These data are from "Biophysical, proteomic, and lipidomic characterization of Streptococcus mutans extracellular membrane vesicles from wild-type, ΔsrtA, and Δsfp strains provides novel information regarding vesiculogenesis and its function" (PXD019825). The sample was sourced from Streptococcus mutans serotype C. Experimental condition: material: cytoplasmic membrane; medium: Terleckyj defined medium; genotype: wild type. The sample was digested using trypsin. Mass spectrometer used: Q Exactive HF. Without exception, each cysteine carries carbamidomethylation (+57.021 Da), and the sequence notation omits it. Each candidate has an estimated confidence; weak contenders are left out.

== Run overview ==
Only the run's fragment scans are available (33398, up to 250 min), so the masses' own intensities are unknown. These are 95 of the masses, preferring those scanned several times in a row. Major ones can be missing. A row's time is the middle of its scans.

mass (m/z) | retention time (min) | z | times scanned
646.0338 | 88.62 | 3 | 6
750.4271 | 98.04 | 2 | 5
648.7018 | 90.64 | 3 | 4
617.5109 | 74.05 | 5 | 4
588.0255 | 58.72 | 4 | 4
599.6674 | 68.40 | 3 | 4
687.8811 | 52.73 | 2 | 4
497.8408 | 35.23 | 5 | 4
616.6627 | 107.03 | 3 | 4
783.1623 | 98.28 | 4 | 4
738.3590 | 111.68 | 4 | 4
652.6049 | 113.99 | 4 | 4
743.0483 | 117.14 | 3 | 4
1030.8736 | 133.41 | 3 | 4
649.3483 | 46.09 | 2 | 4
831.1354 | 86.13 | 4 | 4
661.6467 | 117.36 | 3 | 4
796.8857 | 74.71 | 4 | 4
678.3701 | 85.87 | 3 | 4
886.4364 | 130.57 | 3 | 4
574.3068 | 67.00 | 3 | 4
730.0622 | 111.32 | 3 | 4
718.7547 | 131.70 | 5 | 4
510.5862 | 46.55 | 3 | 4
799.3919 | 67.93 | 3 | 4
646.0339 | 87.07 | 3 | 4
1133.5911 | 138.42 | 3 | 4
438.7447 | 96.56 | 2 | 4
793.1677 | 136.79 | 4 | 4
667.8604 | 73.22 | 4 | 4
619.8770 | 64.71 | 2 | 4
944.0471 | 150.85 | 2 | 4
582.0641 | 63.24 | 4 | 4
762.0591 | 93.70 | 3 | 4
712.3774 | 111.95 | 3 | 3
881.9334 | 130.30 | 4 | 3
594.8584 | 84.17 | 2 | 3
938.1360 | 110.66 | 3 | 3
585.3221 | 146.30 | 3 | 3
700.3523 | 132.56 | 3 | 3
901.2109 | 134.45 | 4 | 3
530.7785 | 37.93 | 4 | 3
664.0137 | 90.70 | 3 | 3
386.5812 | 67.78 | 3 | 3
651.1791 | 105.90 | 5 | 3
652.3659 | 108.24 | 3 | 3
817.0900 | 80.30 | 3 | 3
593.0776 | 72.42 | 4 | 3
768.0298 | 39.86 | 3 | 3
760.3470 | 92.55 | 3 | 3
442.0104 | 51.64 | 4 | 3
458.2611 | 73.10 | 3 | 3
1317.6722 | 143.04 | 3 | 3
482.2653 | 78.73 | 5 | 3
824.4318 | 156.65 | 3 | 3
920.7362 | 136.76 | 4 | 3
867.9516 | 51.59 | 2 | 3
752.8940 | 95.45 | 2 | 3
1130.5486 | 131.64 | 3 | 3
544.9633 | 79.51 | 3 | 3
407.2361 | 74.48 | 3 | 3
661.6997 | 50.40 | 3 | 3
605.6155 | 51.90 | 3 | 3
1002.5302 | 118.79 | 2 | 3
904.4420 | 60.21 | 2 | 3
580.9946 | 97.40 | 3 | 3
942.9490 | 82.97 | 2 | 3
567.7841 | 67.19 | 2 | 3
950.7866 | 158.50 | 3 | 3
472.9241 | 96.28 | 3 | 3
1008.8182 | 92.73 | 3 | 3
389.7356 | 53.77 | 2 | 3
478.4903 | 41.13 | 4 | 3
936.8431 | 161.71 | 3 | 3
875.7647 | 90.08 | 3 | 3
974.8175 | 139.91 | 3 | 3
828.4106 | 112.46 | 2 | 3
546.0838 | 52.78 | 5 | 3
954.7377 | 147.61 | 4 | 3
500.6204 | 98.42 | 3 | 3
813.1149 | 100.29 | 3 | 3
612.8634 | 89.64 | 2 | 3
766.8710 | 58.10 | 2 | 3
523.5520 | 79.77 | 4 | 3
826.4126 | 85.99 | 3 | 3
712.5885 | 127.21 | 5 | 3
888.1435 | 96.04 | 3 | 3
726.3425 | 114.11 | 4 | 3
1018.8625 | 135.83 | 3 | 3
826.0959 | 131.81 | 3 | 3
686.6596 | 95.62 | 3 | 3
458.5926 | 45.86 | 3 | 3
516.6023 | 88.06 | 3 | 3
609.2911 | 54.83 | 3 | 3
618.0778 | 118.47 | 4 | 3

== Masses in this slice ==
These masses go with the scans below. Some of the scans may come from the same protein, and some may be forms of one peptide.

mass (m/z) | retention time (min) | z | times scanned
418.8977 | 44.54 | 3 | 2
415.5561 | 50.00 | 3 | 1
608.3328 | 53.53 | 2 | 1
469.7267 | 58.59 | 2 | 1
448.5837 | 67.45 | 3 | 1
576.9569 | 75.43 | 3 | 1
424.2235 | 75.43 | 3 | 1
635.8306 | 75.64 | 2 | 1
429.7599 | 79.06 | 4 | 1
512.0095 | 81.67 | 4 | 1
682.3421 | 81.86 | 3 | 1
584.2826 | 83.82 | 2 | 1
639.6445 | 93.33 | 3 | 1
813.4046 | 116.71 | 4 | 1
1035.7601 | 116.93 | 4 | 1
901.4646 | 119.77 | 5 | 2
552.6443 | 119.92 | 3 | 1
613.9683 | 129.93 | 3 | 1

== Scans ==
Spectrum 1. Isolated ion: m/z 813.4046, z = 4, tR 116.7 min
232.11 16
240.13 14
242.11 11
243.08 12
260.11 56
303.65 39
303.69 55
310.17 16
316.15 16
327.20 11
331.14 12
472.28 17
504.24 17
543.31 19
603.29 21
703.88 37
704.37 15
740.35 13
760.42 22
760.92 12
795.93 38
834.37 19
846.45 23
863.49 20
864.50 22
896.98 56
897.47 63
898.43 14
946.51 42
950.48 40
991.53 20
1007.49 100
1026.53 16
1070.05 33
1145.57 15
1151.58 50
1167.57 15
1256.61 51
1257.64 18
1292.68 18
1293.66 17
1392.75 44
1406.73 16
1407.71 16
Best match: LHHVTTIYSDIAELNWTPISDWDAPLDK (about even)
From: DUF2207 domain-containing protein (IGS65_006605, A0AAX1K1E8), if the peptide is right
Fragment ions: 1256.61 = y11+, 950.48 = y16++, 543.31 = y5+, 472.28 = y4+, 1167.57 = b10+

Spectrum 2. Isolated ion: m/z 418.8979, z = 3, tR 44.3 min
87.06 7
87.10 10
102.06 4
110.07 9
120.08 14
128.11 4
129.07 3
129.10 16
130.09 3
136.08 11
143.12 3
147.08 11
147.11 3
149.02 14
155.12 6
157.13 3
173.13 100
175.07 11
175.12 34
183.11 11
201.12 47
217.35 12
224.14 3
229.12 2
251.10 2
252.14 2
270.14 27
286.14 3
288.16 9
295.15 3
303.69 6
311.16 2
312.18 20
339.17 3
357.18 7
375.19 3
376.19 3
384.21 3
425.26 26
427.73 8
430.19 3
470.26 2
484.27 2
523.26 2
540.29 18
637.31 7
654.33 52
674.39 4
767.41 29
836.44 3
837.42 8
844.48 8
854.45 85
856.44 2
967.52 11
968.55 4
Best match: ISSLSLNDIHR (almost certain)
From: DUF2207 domain-containing protein (IGS65_006605, A0AAX1K1E8)
Fragment ions: 173.13 = a2+, 854.45 = y7+, 654.33 = y5+, 201.12 = b2+, 175.12 = y1+, 767.41 = y6+, 270.14 = b3-H2O+, 425.26 = y3+, 312.18 = y2+, 540.29 = y4+, 967.52 = y8+, 147.08 = int SS-CO, 175.07 = int SS, 183.11 = b2-H2O+, 288.16 = b3+, 110.07 = immonium H, 837.42 = y7-NH3+, 427.73 = y7++, 87.06 = immonium N, 637.31 = y5-NH3+, 375.19 = int SSLS, 384.21 = y6++, 295.15 = y2-NH3+, 836.44 = y7-H2O+, 430.19 = int SLND, 229.12 = int DI, 470.26 = b5-H2O+, 484.27 = y8++, 523.26 = y4-NH3+

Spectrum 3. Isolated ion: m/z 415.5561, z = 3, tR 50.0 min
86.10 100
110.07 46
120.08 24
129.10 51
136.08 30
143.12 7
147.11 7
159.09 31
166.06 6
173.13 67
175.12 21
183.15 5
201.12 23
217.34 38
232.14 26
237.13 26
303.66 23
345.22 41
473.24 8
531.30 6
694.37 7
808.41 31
Best match: SLVHNYWIGR (almost certain)
From: tetrahydrofolate synthase (IGS65_003380, A0AAX1K4V4)
Fragment ions: 86.10 = immonium L/I, 173.13 = a2+, 110.07 = immonium H, 345.22 = y3+, 808.41 = y6+, 159.09 = immonium W, 136.08 = immonium Y, 232.14 = y2+, 237.13 = int VH, 201.12 = b2+, 175.12 = y1+, 473.24 = y7++, 694.37 = y5+, 531.30 = y4+

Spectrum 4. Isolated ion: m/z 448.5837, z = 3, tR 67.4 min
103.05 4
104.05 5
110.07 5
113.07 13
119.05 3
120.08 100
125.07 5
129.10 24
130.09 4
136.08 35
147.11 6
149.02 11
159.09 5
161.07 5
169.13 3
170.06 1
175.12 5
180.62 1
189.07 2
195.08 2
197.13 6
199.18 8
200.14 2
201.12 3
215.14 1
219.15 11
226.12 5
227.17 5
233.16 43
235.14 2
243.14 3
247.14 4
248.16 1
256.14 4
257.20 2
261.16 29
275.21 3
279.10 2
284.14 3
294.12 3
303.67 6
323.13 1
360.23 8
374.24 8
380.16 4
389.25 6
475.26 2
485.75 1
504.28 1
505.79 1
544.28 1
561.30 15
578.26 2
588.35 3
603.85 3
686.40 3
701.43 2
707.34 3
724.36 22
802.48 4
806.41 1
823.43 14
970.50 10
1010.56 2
Best match: FLIFVYGDNKK (almost certain)
From: DUF2207 domain-containing protein (IGS65_006605, A0AAX1K1E8)
Fragment ions: 120.08 = immonium F, 233.16 = a2+, 136.08 = immonium Y, 261.16 = b2+, 129.10 = y1-H2O+, 724.36 = y6+, 561.30 = y5+, 823.43 = y7+, 219.15 = int FV-CO, 970.50 = y8+, 374.24 = b3+, 199.18 = int LI-CO, 389.25 = y3+, 147.11 = y1+, 227.17 = int LI, 247.14 = int FV, 130.09 = y1-NH3+, 275.21 = y2+, 243.14 = int NK, 707.34 = y6-NH3+, 257.20 = y2-H2O+, 504.28 = y4+, 806.41 = y7-NH3+, 485.75 = y8++
Apparently also in the isolation window: GMNPWPVAHTLLDGKR [z=4] - 175.12 = y1+, 189.07 = b2+, 360.23 = y3+, 475.26 = y4+, 588.35 = y5+, 701.43 = y6+, 802.48 = y7+

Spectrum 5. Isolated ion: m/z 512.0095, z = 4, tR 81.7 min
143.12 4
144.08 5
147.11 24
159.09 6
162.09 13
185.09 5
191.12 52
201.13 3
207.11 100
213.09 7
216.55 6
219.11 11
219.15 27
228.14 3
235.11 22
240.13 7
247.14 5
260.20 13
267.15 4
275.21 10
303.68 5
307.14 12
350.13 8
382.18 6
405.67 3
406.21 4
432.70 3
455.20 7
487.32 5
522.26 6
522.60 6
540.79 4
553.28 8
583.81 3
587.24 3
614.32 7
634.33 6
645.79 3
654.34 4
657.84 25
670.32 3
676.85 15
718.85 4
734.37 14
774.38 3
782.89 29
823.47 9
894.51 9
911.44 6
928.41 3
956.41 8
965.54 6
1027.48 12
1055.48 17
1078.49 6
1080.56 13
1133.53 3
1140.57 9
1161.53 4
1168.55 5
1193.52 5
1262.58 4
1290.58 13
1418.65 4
Best match: SFFVPDWNRLESYEKK (almost certain)
From: DUF2207 domain-containing protein (IGS65_006605, A0AAX1K1E8)
Fragment ions: 207.11 = a2+, 782.89 = y12++, 147.11 = y1+, 235.11 = b2+, 676.85 = y10++, 734.37 = y11++, 275.21 = y2+, 159.09 = immonium W, 522.26 = y12+++, 654.34 = y5+, 774.38 = y12-NH3++, 583.81 = y9++

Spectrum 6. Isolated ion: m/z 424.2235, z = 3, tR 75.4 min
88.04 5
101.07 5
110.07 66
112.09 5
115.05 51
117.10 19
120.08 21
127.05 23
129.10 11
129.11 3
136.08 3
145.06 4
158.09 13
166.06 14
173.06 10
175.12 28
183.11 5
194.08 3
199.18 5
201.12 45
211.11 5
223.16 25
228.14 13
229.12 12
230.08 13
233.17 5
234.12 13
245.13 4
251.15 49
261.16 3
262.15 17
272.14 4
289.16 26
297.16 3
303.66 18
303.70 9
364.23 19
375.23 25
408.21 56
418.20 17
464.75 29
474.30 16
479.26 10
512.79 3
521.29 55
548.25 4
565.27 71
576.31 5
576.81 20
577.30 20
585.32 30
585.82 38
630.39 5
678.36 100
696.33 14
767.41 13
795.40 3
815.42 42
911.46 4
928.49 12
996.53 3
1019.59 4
Best match: GGDILHLFENR (almost certain)
From: DUF2207 domain-containing protein (IGS65_006605, A0AAX1K1E8)
Fragment ions: 678.36 = y5+, 565.27 = y4+, 110.07 = immonium H, 408.21 = y6++, 521.29 = y8++, 115.05 = b2+, 251.15 = int LH, 201.12 = int DI-CO, 815.42 = y6+, 464.75 = y7++, 175.12 = y1+, 289.16 = y2+, 223.16 = int LH-CO, 120.08 = immonium F, 364.23 = int ILH, 418.20 = y3+, 230.08 = b3+, 158.09 = y1-NH3+, 229.12 = int DI, 928.49 = y7+, 173.06 = int GD, 479.26 = int DILH, 88.04 = immonium D, 112.09 = immonium R-NH3, 233.17 = int LF-CO, 145.06 = int GD-CO, 548.25 = y4-NH3+, 272.14 = y2-NH3+, 512.79 = y8-NH3++, 297.16 = b6++, 129.11 = immonium R, 261.16 = int LF

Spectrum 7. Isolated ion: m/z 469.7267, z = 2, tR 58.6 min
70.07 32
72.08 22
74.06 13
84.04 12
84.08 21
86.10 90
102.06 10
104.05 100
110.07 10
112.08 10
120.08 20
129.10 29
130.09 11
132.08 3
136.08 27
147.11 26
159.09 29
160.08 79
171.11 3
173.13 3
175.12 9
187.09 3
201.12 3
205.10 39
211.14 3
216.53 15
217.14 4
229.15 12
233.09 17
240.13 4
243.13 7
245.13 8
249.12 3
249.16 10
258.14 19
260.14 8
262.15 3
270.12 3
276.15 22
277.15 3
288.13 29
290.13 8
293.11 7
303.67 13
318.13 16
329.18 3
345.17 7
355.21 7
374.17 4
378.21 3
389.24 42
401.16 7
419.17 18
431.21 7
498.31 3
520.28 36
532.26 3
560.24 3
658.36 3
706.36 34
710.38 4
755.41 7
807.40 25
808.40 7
Best match: MTWMLEK (almost certain)
From: tetrahydrofolate synthase (IGS65_003380, A0AAX1K4V4)
Fragment ions: 104.05 = immonium M, 86.10 = immonium L/I, 389.24 = y3+, 205.10 = a2+, 520.28 = y4+, 706.36 = y5+, 159.09 = immonium W, 129.10 = y1-H2O+, 288.13 = int TW, 147.11 = y1+, 807.40 = y6+, 276.15 = y2+, 84.08 = immonium K-NH3, 258.14 = y2-H2O+, 419.17 = b3+, 233.09 = b2+, 318.13 = int WM, 74.06 = immonium T, 84.04 = immonium E-H2O, 130.09 = y1-NH3+, 102.06 = immonium E, 290.13 = int WM-CO, 245.13 = int ML, 260.14 = int TW-CO, 243.13 = int LE, 345.17 = y5-NH3++, 401.16 = b3-H2O+, 431.21 = int WML, 374.17 = int MLE, 217.14 = int ML-CO, 270.12 = int TW-H2O, 532.26 = int TWML

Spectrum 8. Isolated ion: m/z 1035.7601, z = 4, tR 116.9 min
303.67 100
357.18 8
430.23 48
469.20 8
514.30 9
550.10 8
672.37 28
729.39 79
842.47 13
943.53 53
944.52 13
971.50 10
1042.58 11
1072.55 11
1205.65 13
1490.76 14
Best match: LTLNKDNTATFQQDLVYDFASSYNGQYVTLGSAGNVPK (about even)
From: DUF2207 domain-containing protein (IGS65_006605, A0AAX1K1E8), if the peptide is right
Fragment ions: 729.39 = y8+, 943.53 = y10+, 672.37 = y7+, 1205.65 = y12+, 842.47 = y9+, 1072.55 = b10+, 1042.58 = y11+, 971.50 = b9+, 514.30 = y5+, 357.18 = int QDL

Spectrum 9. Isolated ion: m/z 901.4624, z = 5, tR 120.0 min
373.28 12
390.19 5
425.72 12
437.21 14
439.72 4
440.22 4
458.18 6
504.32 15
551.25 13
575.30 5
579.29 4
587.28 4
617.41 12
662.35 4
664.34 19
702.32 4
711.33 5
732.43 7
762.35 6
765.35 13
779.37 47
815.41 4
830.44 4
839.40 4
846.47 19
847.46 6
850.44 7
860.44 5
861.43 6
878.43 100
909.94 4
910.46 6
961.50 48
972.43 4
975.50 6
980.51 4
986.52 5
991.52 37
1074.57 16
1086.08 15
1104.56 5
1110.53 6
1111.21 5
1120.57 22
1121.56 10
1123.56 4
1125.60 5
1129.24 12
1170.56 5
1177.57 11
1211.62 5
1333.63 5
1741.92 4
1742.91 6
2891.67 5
Best match: none found

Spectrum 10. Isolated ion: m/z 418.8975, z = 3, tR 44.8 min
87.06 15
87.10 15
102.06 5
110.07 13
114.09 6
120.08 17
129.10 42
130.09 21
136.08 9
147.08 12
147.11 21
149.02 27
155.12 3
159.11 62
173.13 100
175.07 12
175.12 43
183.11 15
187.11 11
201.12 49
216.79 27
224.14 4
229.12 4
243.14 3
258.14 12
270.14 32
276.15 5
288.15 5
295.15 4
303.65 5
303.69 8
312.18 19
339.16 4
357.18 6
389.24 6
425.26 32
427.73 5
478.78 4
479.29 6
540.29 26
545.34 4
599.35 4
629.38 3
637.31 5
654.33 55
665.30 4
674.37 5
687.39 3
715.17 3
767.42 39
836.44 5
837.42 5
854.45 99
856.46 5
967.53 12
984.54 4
The same precursor as scan 2. Shared peaks include that scan's y2+, y3+, y4+, y5+, y6+, y7+, y7++ and y8+.
Best match: ISSLSLNDIHR (almost certain)
From: DUF2207 domain-containing protein (IGS65_006605, A0AAX1K1E8)
Fragment ions: 173.13 = a2+, 854.45 = y7+, 654.33 = y5+, 201.12 = b2+, 175.12 = y1+, 767.42 = y6+, 425.26 = y3+, 270.14 = b3-H2O+, 540.29 = y4+, 312.18 = y2+, 87.06 = immonium N, 183.11 = b2-H2O+, 110.07 = immonium H, 967.53 = y8+, 175.07 = int SS, 147.08 = int SS-CO, 288.15 = b3+, 837.42 = y7-NH3+, 836.44 = y7-H2O+, 637.31 = y5-NH3+, 427.73 = y7++, 229.12 = int DI, 295.15 = y2-NH3+

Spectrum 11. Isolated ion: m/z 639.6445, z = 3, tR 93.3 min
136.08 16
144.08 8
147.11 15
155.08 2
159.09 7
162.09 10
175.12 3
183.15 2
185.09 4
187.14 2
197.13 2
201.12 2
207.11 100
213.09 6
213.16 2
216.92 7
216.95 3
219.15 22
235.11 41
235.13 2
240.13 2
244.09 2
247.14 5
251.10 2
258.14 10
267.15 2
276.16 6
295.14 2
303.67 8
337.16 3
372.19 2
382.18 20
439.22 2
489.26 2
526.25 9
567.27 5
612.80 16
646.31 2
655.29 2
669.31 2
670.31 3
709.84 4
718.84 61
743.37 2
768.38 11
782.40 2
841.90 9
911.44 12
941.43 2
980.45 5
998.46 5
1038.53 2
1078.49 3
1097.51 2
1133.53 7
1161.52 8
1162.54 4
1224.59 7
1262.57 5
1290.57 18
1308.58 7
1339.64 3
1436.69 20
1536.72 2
Compared with scan 5, this peptide measures about 128.10 Da lighter. Recurring here: scan 5's b2+ and y1+. Shifted by that mass, divided by the ion's charge: scan 5's y5+ to 526.25 (y4+ here), y10++ to 612.80 (y9++ here), y11++ to 670.31 (y10++ here), y12++ to 718.84 (y11++ here).
Best match: SFFVPDWNRLESYEK (almost certain)
From: DUF2207 domain-containing protein (IGS65_006605, A0AAX1K1E8)
Fragment ions: 207.11 = a2+, 718.84 = y11++, 235.11 = b2+, 219.15 = int FV-CO, 1436.69 = y11+, 382.18 = b3+, 612.80 = y9++, 136.08 = immonium Y, 147.11 = y1+, 768.38 = y6+, 258.14 = y2-H2O+, 526.25 = y4+, 841.90 = y13++, 1224.59 = y9+, 159.09 = immonium W, 213.09 = int PD, 276.16 = y2+, 247.14 = int FV, 709.84 = y11-H2O++, 185.09 = int PD-CO, 670.31 = y10++, 1339.64 = y10+, 669.31 = int PDWNR, 267.15 = int FF-CO, 439.22 = y3+, 782.40 = int PDWNRL, 1038.53 = y8+, 295.14 = int FF, 197.13 = int VP, 251.10 = int SY, 655.29 = y5+

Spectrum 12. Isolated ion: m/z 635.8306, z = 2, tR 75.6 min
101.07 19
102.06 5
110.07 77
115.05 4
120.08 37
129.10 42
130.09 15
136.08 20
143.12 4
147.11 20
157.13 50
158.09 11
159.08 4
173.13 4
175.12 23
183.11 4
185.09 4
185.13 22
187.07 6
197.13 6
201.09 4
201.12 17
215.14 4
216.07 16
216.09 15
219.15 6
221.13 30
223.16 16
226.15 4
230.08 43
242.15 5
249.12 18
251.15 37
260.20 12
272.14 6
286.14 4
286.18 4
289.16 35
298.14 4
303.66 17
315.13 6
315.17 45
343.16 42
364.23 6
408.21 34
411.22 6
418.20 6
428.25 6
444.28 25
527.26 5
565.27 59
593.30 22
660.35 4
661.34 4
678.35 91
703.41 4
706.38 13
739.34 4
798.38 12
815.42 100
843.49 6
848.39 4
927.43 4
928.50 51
Same neutral mass as scan 6, at another charge and at about the same time. The peaks in common include that scan's y1+, y2+, y3+, y4+, y5+, y6+, y6++ and y7+.
Best match: GGDILHLFENR (almost certain)
From: DUF2207 domain-containing protein (IGS65_006605, A0AAX1K1E8)
Fragment ions: 815.42 = y6+, 678.35 = y5+, 110.07 = immonium H, 565.27 = y4+, 928.50 = y7+, 315.17 = a4+, 230.08 = b3+, 343.16 = b4+, 251.15 = int LH, 120.08 = immonium F, 289.16 = y2+, 408.21 = y6++, 175.12 = y1+, 593.30 = b6+, 223.16 = int LH-CO, 706.38 = b7+, 798.38 = y6-NH3+, 158.09 = y1-NH3+, 272.14 = y2-NH3+, 364.23 = int ILH, 418.20 = y3+, 102.06 = immonium E, 286.14 = int GDI, 115.05 = b2+

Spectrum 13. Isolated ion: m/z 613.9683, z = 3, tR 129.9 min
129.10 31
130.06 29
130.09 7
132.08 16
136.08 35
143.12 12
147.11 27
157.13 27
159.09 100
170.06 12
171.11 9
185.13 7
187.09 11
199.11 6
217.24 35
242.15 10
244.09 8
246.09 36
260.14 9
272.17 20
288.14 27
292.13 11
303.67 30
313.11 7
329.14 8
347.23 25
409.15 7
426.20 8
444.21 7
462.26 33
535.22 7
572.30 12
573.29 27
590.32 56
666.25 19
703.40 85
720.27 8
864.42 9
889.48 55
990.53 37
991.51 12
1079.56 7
Best match: MNYQEALTWIQDSLK (almost certain)
From: tetrahydrofolate synthase (IGS65_003380, A0AAX1K4V4)
Fragment ions: 159.09 = immonium W, 703.40 = y6+, 590.32 = y5+, 889.48 = y7+, 990.53 = y8+, 246.09 = b2+, 136.08 = immonium Y, 462.26 = y4+, 129.10 = y1-H2O+, 147.11 = y1+, 288.14 = int TW, 573.29 = y5-NH3+, 157.13 = int AL-CO, 347.23 = y3+, 666.25 = b5+, 572.30 = y5-H2O+, 292.13 = int YQ, 242.15 = int IQ, 260.14 = int TW-CO, 244.09 = int QD, 720.27 = b6-NH3+, 329.14 = int QEA, 444.21 = int IQDS, 130.09 = y1-NH3+, 409.15 = b3+, 185.13 = int AL

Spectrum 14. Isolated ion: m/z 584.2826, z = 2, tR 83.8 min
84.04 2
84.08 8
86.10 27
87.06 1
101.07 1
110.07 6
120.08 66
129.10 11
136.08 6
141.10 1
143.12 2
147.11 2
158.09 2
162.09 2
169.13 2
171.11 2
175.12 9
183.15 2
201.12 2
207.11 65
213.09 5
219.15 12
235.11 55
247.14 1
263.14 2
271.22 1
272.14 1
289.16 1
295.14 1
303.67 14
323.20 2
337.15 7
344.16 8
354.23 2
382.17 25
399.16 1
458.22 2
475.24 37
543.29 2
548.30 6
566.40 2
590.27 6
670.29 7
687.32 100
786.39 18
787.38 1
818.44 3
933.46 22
Against scan 11, the neutral mass is about 749.36 Da lighter. Shared peaks include scan 11's b2+ and b3+. Moved by the same mass, divided by the ion's charge: scan 11's y8+ to 289.16 (y2+ here), y9+ to 475.24 (y3+ here), y10+ to 590.27 (y4+ here), y11+ to 687.32 (y5+ here), y11++ to 344.16 (y5++ here).
Best match: SFFVPDWNR (almost certain)
From: DUF2207 domain-containing protein (IGS65_006605, A0AAX1K1E8)
Fragment ions: 687.32 = y5+, 120.08 = immonium F, 207.11 = a2+, 235.11 = b2+, 475.24 = y3+, 382.17 = b3+, 933.46 = y7+, 786.39 = y6+, 219.15 = int FV-CO, 175.12 = y1+, 344.16 = y5++, 670.29 = y5-NH3+, 590.27 = y4+, 213.09 = int PD, 458.22 = y3-NH3+, 158.09 = y1-NH3+, 272.14 = y2-NH3+, 289.16 = y2+, 247.14 = int FV, 87.06 = immonium N, 295.14 = int FF

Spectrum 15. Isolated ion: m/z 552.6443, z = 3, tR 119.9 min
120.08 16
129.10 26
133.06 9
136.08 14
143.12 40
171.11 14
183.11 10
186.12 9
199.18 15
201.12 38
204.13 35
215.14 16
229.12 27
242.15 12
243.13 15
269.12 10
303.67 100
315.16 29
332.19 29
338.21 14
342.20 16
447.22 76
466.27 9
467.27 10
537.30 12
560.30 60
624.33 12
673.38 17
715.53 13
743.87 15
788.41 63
Best match: ELIQASLLDLIDQGK (almost certain)
From: DUF2207 domain-containing protein (IGS65_006605, A0AAX1K1E8)
Fragment ions: 447.22 = y4+, 788.41 = y7+, 560.30 = y5+, 201.12 = int SL, 204.13 = y2+, 315.16 = y3-NH3+, 332.19 = y3+, 229.12 = int LD, 129.10 = y1-H2O+, 673.38 = y6+, 342.20 = int LLD, 215.14 = a2+, 243.13 = b2+, 338.21 = b3-H2O+, 242.15 = int IQ, 537.30 = b5-H2O+, 624.33 = b6-H2O+, 183.11 = int SL-H2O, 466.27 = b4-H2O+, 186.12 = y2-H2O+

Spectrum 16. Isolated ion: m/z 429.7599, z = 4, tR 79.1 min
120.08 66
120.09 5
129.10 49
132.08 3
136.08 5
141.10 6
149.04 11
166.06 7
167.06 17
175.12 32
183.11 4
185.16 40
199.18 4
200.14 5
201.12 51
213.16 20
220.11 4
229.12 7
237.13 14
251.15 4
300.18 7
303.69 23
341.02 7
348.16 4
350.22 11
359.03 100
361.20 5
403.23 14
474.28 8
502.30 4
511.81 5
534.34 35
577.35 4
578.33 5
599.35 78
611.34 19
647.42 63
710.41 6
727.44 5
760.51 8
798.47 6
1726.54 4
Best match: DLVHLVQLAKPVVER (almost certain)
From: tetrahydrofolate synthase (IGS65_003380, A0AAX1K4V4)
Fragment ions: 599.35 = y5+, 201.12 = a2+, 534.34 = y14+++, 175.12 = y1+, 403.23 = y3+, 350.22 = int LVH, 229.12 = b2+, 300.18 = y5++, 798.47 = y7+, 710.41 = y6-NH3+, 511.81 = y9-NH3++, 727.44 = y6+, 578.33 = b5+, 502.30 = y4+

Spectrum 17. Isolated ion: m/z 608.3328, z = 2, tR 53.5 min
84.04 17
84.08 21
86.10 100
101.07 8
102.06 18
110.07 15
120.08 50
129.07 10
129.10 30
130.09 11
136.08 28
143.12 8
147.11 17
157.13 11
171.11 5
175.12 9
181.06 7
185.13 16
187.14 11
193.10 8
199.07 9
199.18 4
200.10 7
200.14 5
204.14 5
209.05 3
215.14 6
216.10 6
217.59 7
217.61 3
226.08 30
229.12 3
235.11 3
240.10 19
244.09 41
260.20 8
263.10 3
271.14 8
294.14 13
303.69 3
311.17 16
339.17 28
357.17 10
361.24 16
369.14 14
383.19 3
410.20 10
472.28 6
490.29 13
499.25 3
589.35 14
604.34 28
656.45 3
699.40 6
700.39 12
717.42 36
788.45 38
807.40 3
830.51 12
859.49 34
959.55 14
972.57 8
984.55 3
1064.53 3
Best match: ENLAAQVETLK (almost certain)
From: Ribulose-phosphate 3-epimerase (rpe, A0AAX1K1K1)
Fragment ions: 86.10 = immonium L/I, 244.09 = b2+, 788.45 = y7+, 717.42 = y6+, 859.49 = y8+, 226.08 = b2-H2O+, 129.10 = y1-H2O+, 339.17 = b3-H2O+, 84.08 = immonium K-NH3, 102.06 = a1+, 84.04 = immonium E-H2O, 147.11 = y1+, 361.24 = y3+, 185.13 = int LA, 589.35 = y5+, 490.29 = y4+, 700.39 = y6-NH3+, 157.13 = int LA-CO, 187.14 = int TL-CO, 130.09 = y1-NH3+, 410.20 = b4-H2O+, 357.17 = b3+, 972.57 = y9+, 101.07 = immonium Q, 260.20 = y2+, 271.14 = int AAQ, 200.10 = int AQ, 699.40 = y6-H2O+, 216.10 = a2+, 215.14 = int TL, 472.28 = y4-H2O+, 229.12 = int VE, 499.25 = b5+

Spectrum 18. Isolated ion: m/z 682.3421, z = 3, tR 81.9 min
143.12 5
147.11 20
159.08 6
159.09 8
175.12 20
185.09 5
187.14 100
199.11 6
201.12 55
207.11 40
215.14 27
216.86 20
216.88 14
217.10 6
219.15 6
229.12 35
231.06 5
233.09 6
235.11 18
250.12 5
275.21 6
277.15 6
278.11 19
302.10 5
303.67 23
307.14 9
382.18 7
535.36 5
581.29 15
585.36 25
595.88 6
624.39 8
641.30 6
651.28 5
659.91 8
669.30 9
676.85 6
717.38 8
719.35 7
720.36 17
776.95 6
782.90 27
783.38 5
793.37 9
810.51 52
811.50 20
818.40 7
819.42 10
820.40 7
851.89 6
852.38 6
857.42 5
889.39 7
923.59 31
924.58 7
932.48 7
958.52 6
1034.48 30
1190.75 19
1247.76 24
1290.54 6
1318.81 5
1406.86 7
The same neutral mass as scan 5, in a different charge state and at about the same time. Shared peaks include that scan's b2+, y1+, y2+, y10++ and y12++.
Best match: SFFVPDWNRLESYEKK (highly likely)
From: DUF2207 domain-containing protein (IGS65_006605, A0AAX1K1E8)
Fragment ions: 207.11 = a2+, 782.90 = y12++, 147.11 = y1+, 235.11 = b2+, 159.09 = immonium W, 382.18 = b3+, 217.10 = b2-H2O+, 275.21 = y2+, 676.85 = y10++, 783.38 = y6+

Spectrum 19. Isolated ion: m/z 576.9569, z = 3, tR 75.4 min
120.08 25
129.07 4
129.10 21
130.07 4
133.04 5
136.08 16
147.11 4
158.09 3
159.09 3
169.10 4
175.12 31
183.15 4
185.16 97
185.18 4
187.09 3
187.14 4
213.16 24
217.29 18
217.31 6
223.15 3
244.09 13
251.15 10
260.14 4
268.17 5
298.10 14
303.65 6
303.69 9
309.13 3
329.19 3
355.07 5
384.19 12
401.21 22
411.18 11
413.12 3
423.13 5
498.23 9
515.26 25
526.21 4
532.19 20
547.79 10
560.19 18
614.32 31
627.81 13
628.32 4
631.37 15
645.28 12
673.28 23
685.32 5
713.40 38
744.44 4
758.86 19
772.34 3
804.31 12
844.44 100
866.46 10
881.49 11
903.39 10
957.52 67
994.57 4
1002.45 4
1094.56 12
Best match: LVFDCHLMVVNPER (almost certain)
From: Ribulose-phosphate 3-epimerase (rpe, A0AAX1K1K1)
Fragment ions: 844.44 = y7+, 185.16 = a2+, 957.52 = y8+, 713.40 = y6+, 614.32 = y5+, 175.12 = y1+, 120.08 = immonium F, 515.26 = y4+, 213.16 = b2+, 401.21 = y3+, 560.19 = int FDCH, 298.10 = int CH, 627.81 = y10++, 384.19 = y3-NH3+, 411.18 = int CHL, 547.79 = y9++, 251.15 = int HL, 498.23 = y4-NH3+, 685.32 = y11++, 133.04 = immonium C(cam), 423.13 = int FDC, 526.21 = int DCHL, 223.15 = int HL-CO, 772.34 = b6+, 413.12 = int DCH, 158.09 = y1-NH3+

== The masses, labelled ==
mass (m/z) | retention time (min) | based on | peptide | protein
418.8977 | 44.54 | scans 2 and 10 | ISSLSLNDIHR | DUF2207 domain-containing protein (A0AAX1K1E8)
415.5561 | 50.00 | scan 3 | SLVHNYWIGR | tetrahydrofolate synthase (A0AAX1K4V4)
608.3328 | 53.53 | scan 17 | ENLAAQVETLK | rpe
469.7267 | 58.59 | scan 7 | MTWMLEK | tetrahydrofolate synthase (A0AAX1K4V4)
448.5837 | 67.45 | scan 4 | FLIFVYGDNKK | DUF2207 domain-containing protein (A0AAX1K1E8)
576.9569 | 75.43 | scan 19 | LVFDCHLMVVNPER | rpe
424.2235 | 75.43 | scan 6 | GGDILHLFENR | DUF2207 domain-containing protein (A0AAX1K1E8)
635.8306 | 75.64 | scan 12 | GGDILHLFENR | DUF2207 domain-containing protein (A0AAX1K1E8)
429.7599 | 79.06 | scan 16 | DLVHLVQLAKPVVER | tetrahydrofolate synthase (A0AAX1K4V4)
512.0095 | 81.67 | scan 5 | SFFVPDWNRLESYEKK | DUF2207 domain-containing protein (A0AAX1K1E8)
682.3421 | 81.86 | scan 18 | SFFVPDWNRLESYEKK | DUF2207 domain-containing protein (A0AAX1K1E8)
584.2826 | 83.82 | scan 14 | SFFVPDWNR | DUF2207 domain-containing protein (A0AAX1K1E8)
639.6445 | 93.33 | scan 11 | SFFVPDWNRLESYEK | DUF2207 domain-containing protein (A0AAX1K1E8)
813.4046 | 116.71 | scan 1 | LHHVTTIYSDIAELNWTPISDWDAPLDK (uncertain) | DUF2207 domain-containing protein (A0AAX1K1E8), if the peptide is right
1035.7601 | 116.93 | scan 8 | LTLNKDNTATFQQDLVYDFASSYNGQYVTLGSAGNVPK (uncertain) | DUF2207 domain-containing protein (A0AAX1K1E8), if the peptide is right
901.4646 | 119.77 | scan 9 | not assigned | -
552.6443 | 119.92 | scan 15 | ELIQASLLDLIDQGK | DUF2207 domain-containing protein (A0AAX1K1E8)
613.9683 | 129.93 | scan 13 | MNYQEALTWIQDSLK | tetrahydrofolate synthase (A0AAX1K4V4)

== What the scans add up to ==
- Scans 2, 4, 5, 6, 10, 11, 12, 14, 15 and 18: 7 peptides of DUF2207 domain-containing protein (IGS65_006605, A0AAX1K1E8). These scans cover residues 329-343, 352-378, 408-418 and 430-440 of its 633 residues. Scans 1 and 8 may belong here too.
- Scans 3, 7, 13 and 16: 4 peptides of tetrahydrofolate synthase (IGS65_003380, A0AAX1K4V4). These scans cover residues 1-15, 25-31, 94-108 and 286-295 of its 429 residues.
- Scans 17 and 19: 2 peptides of Ribulose-phosphate 3-epimerase (rpe, A0AAX1K1K1). These scans cover residues 62-75 and 204-214 of its 219 residues.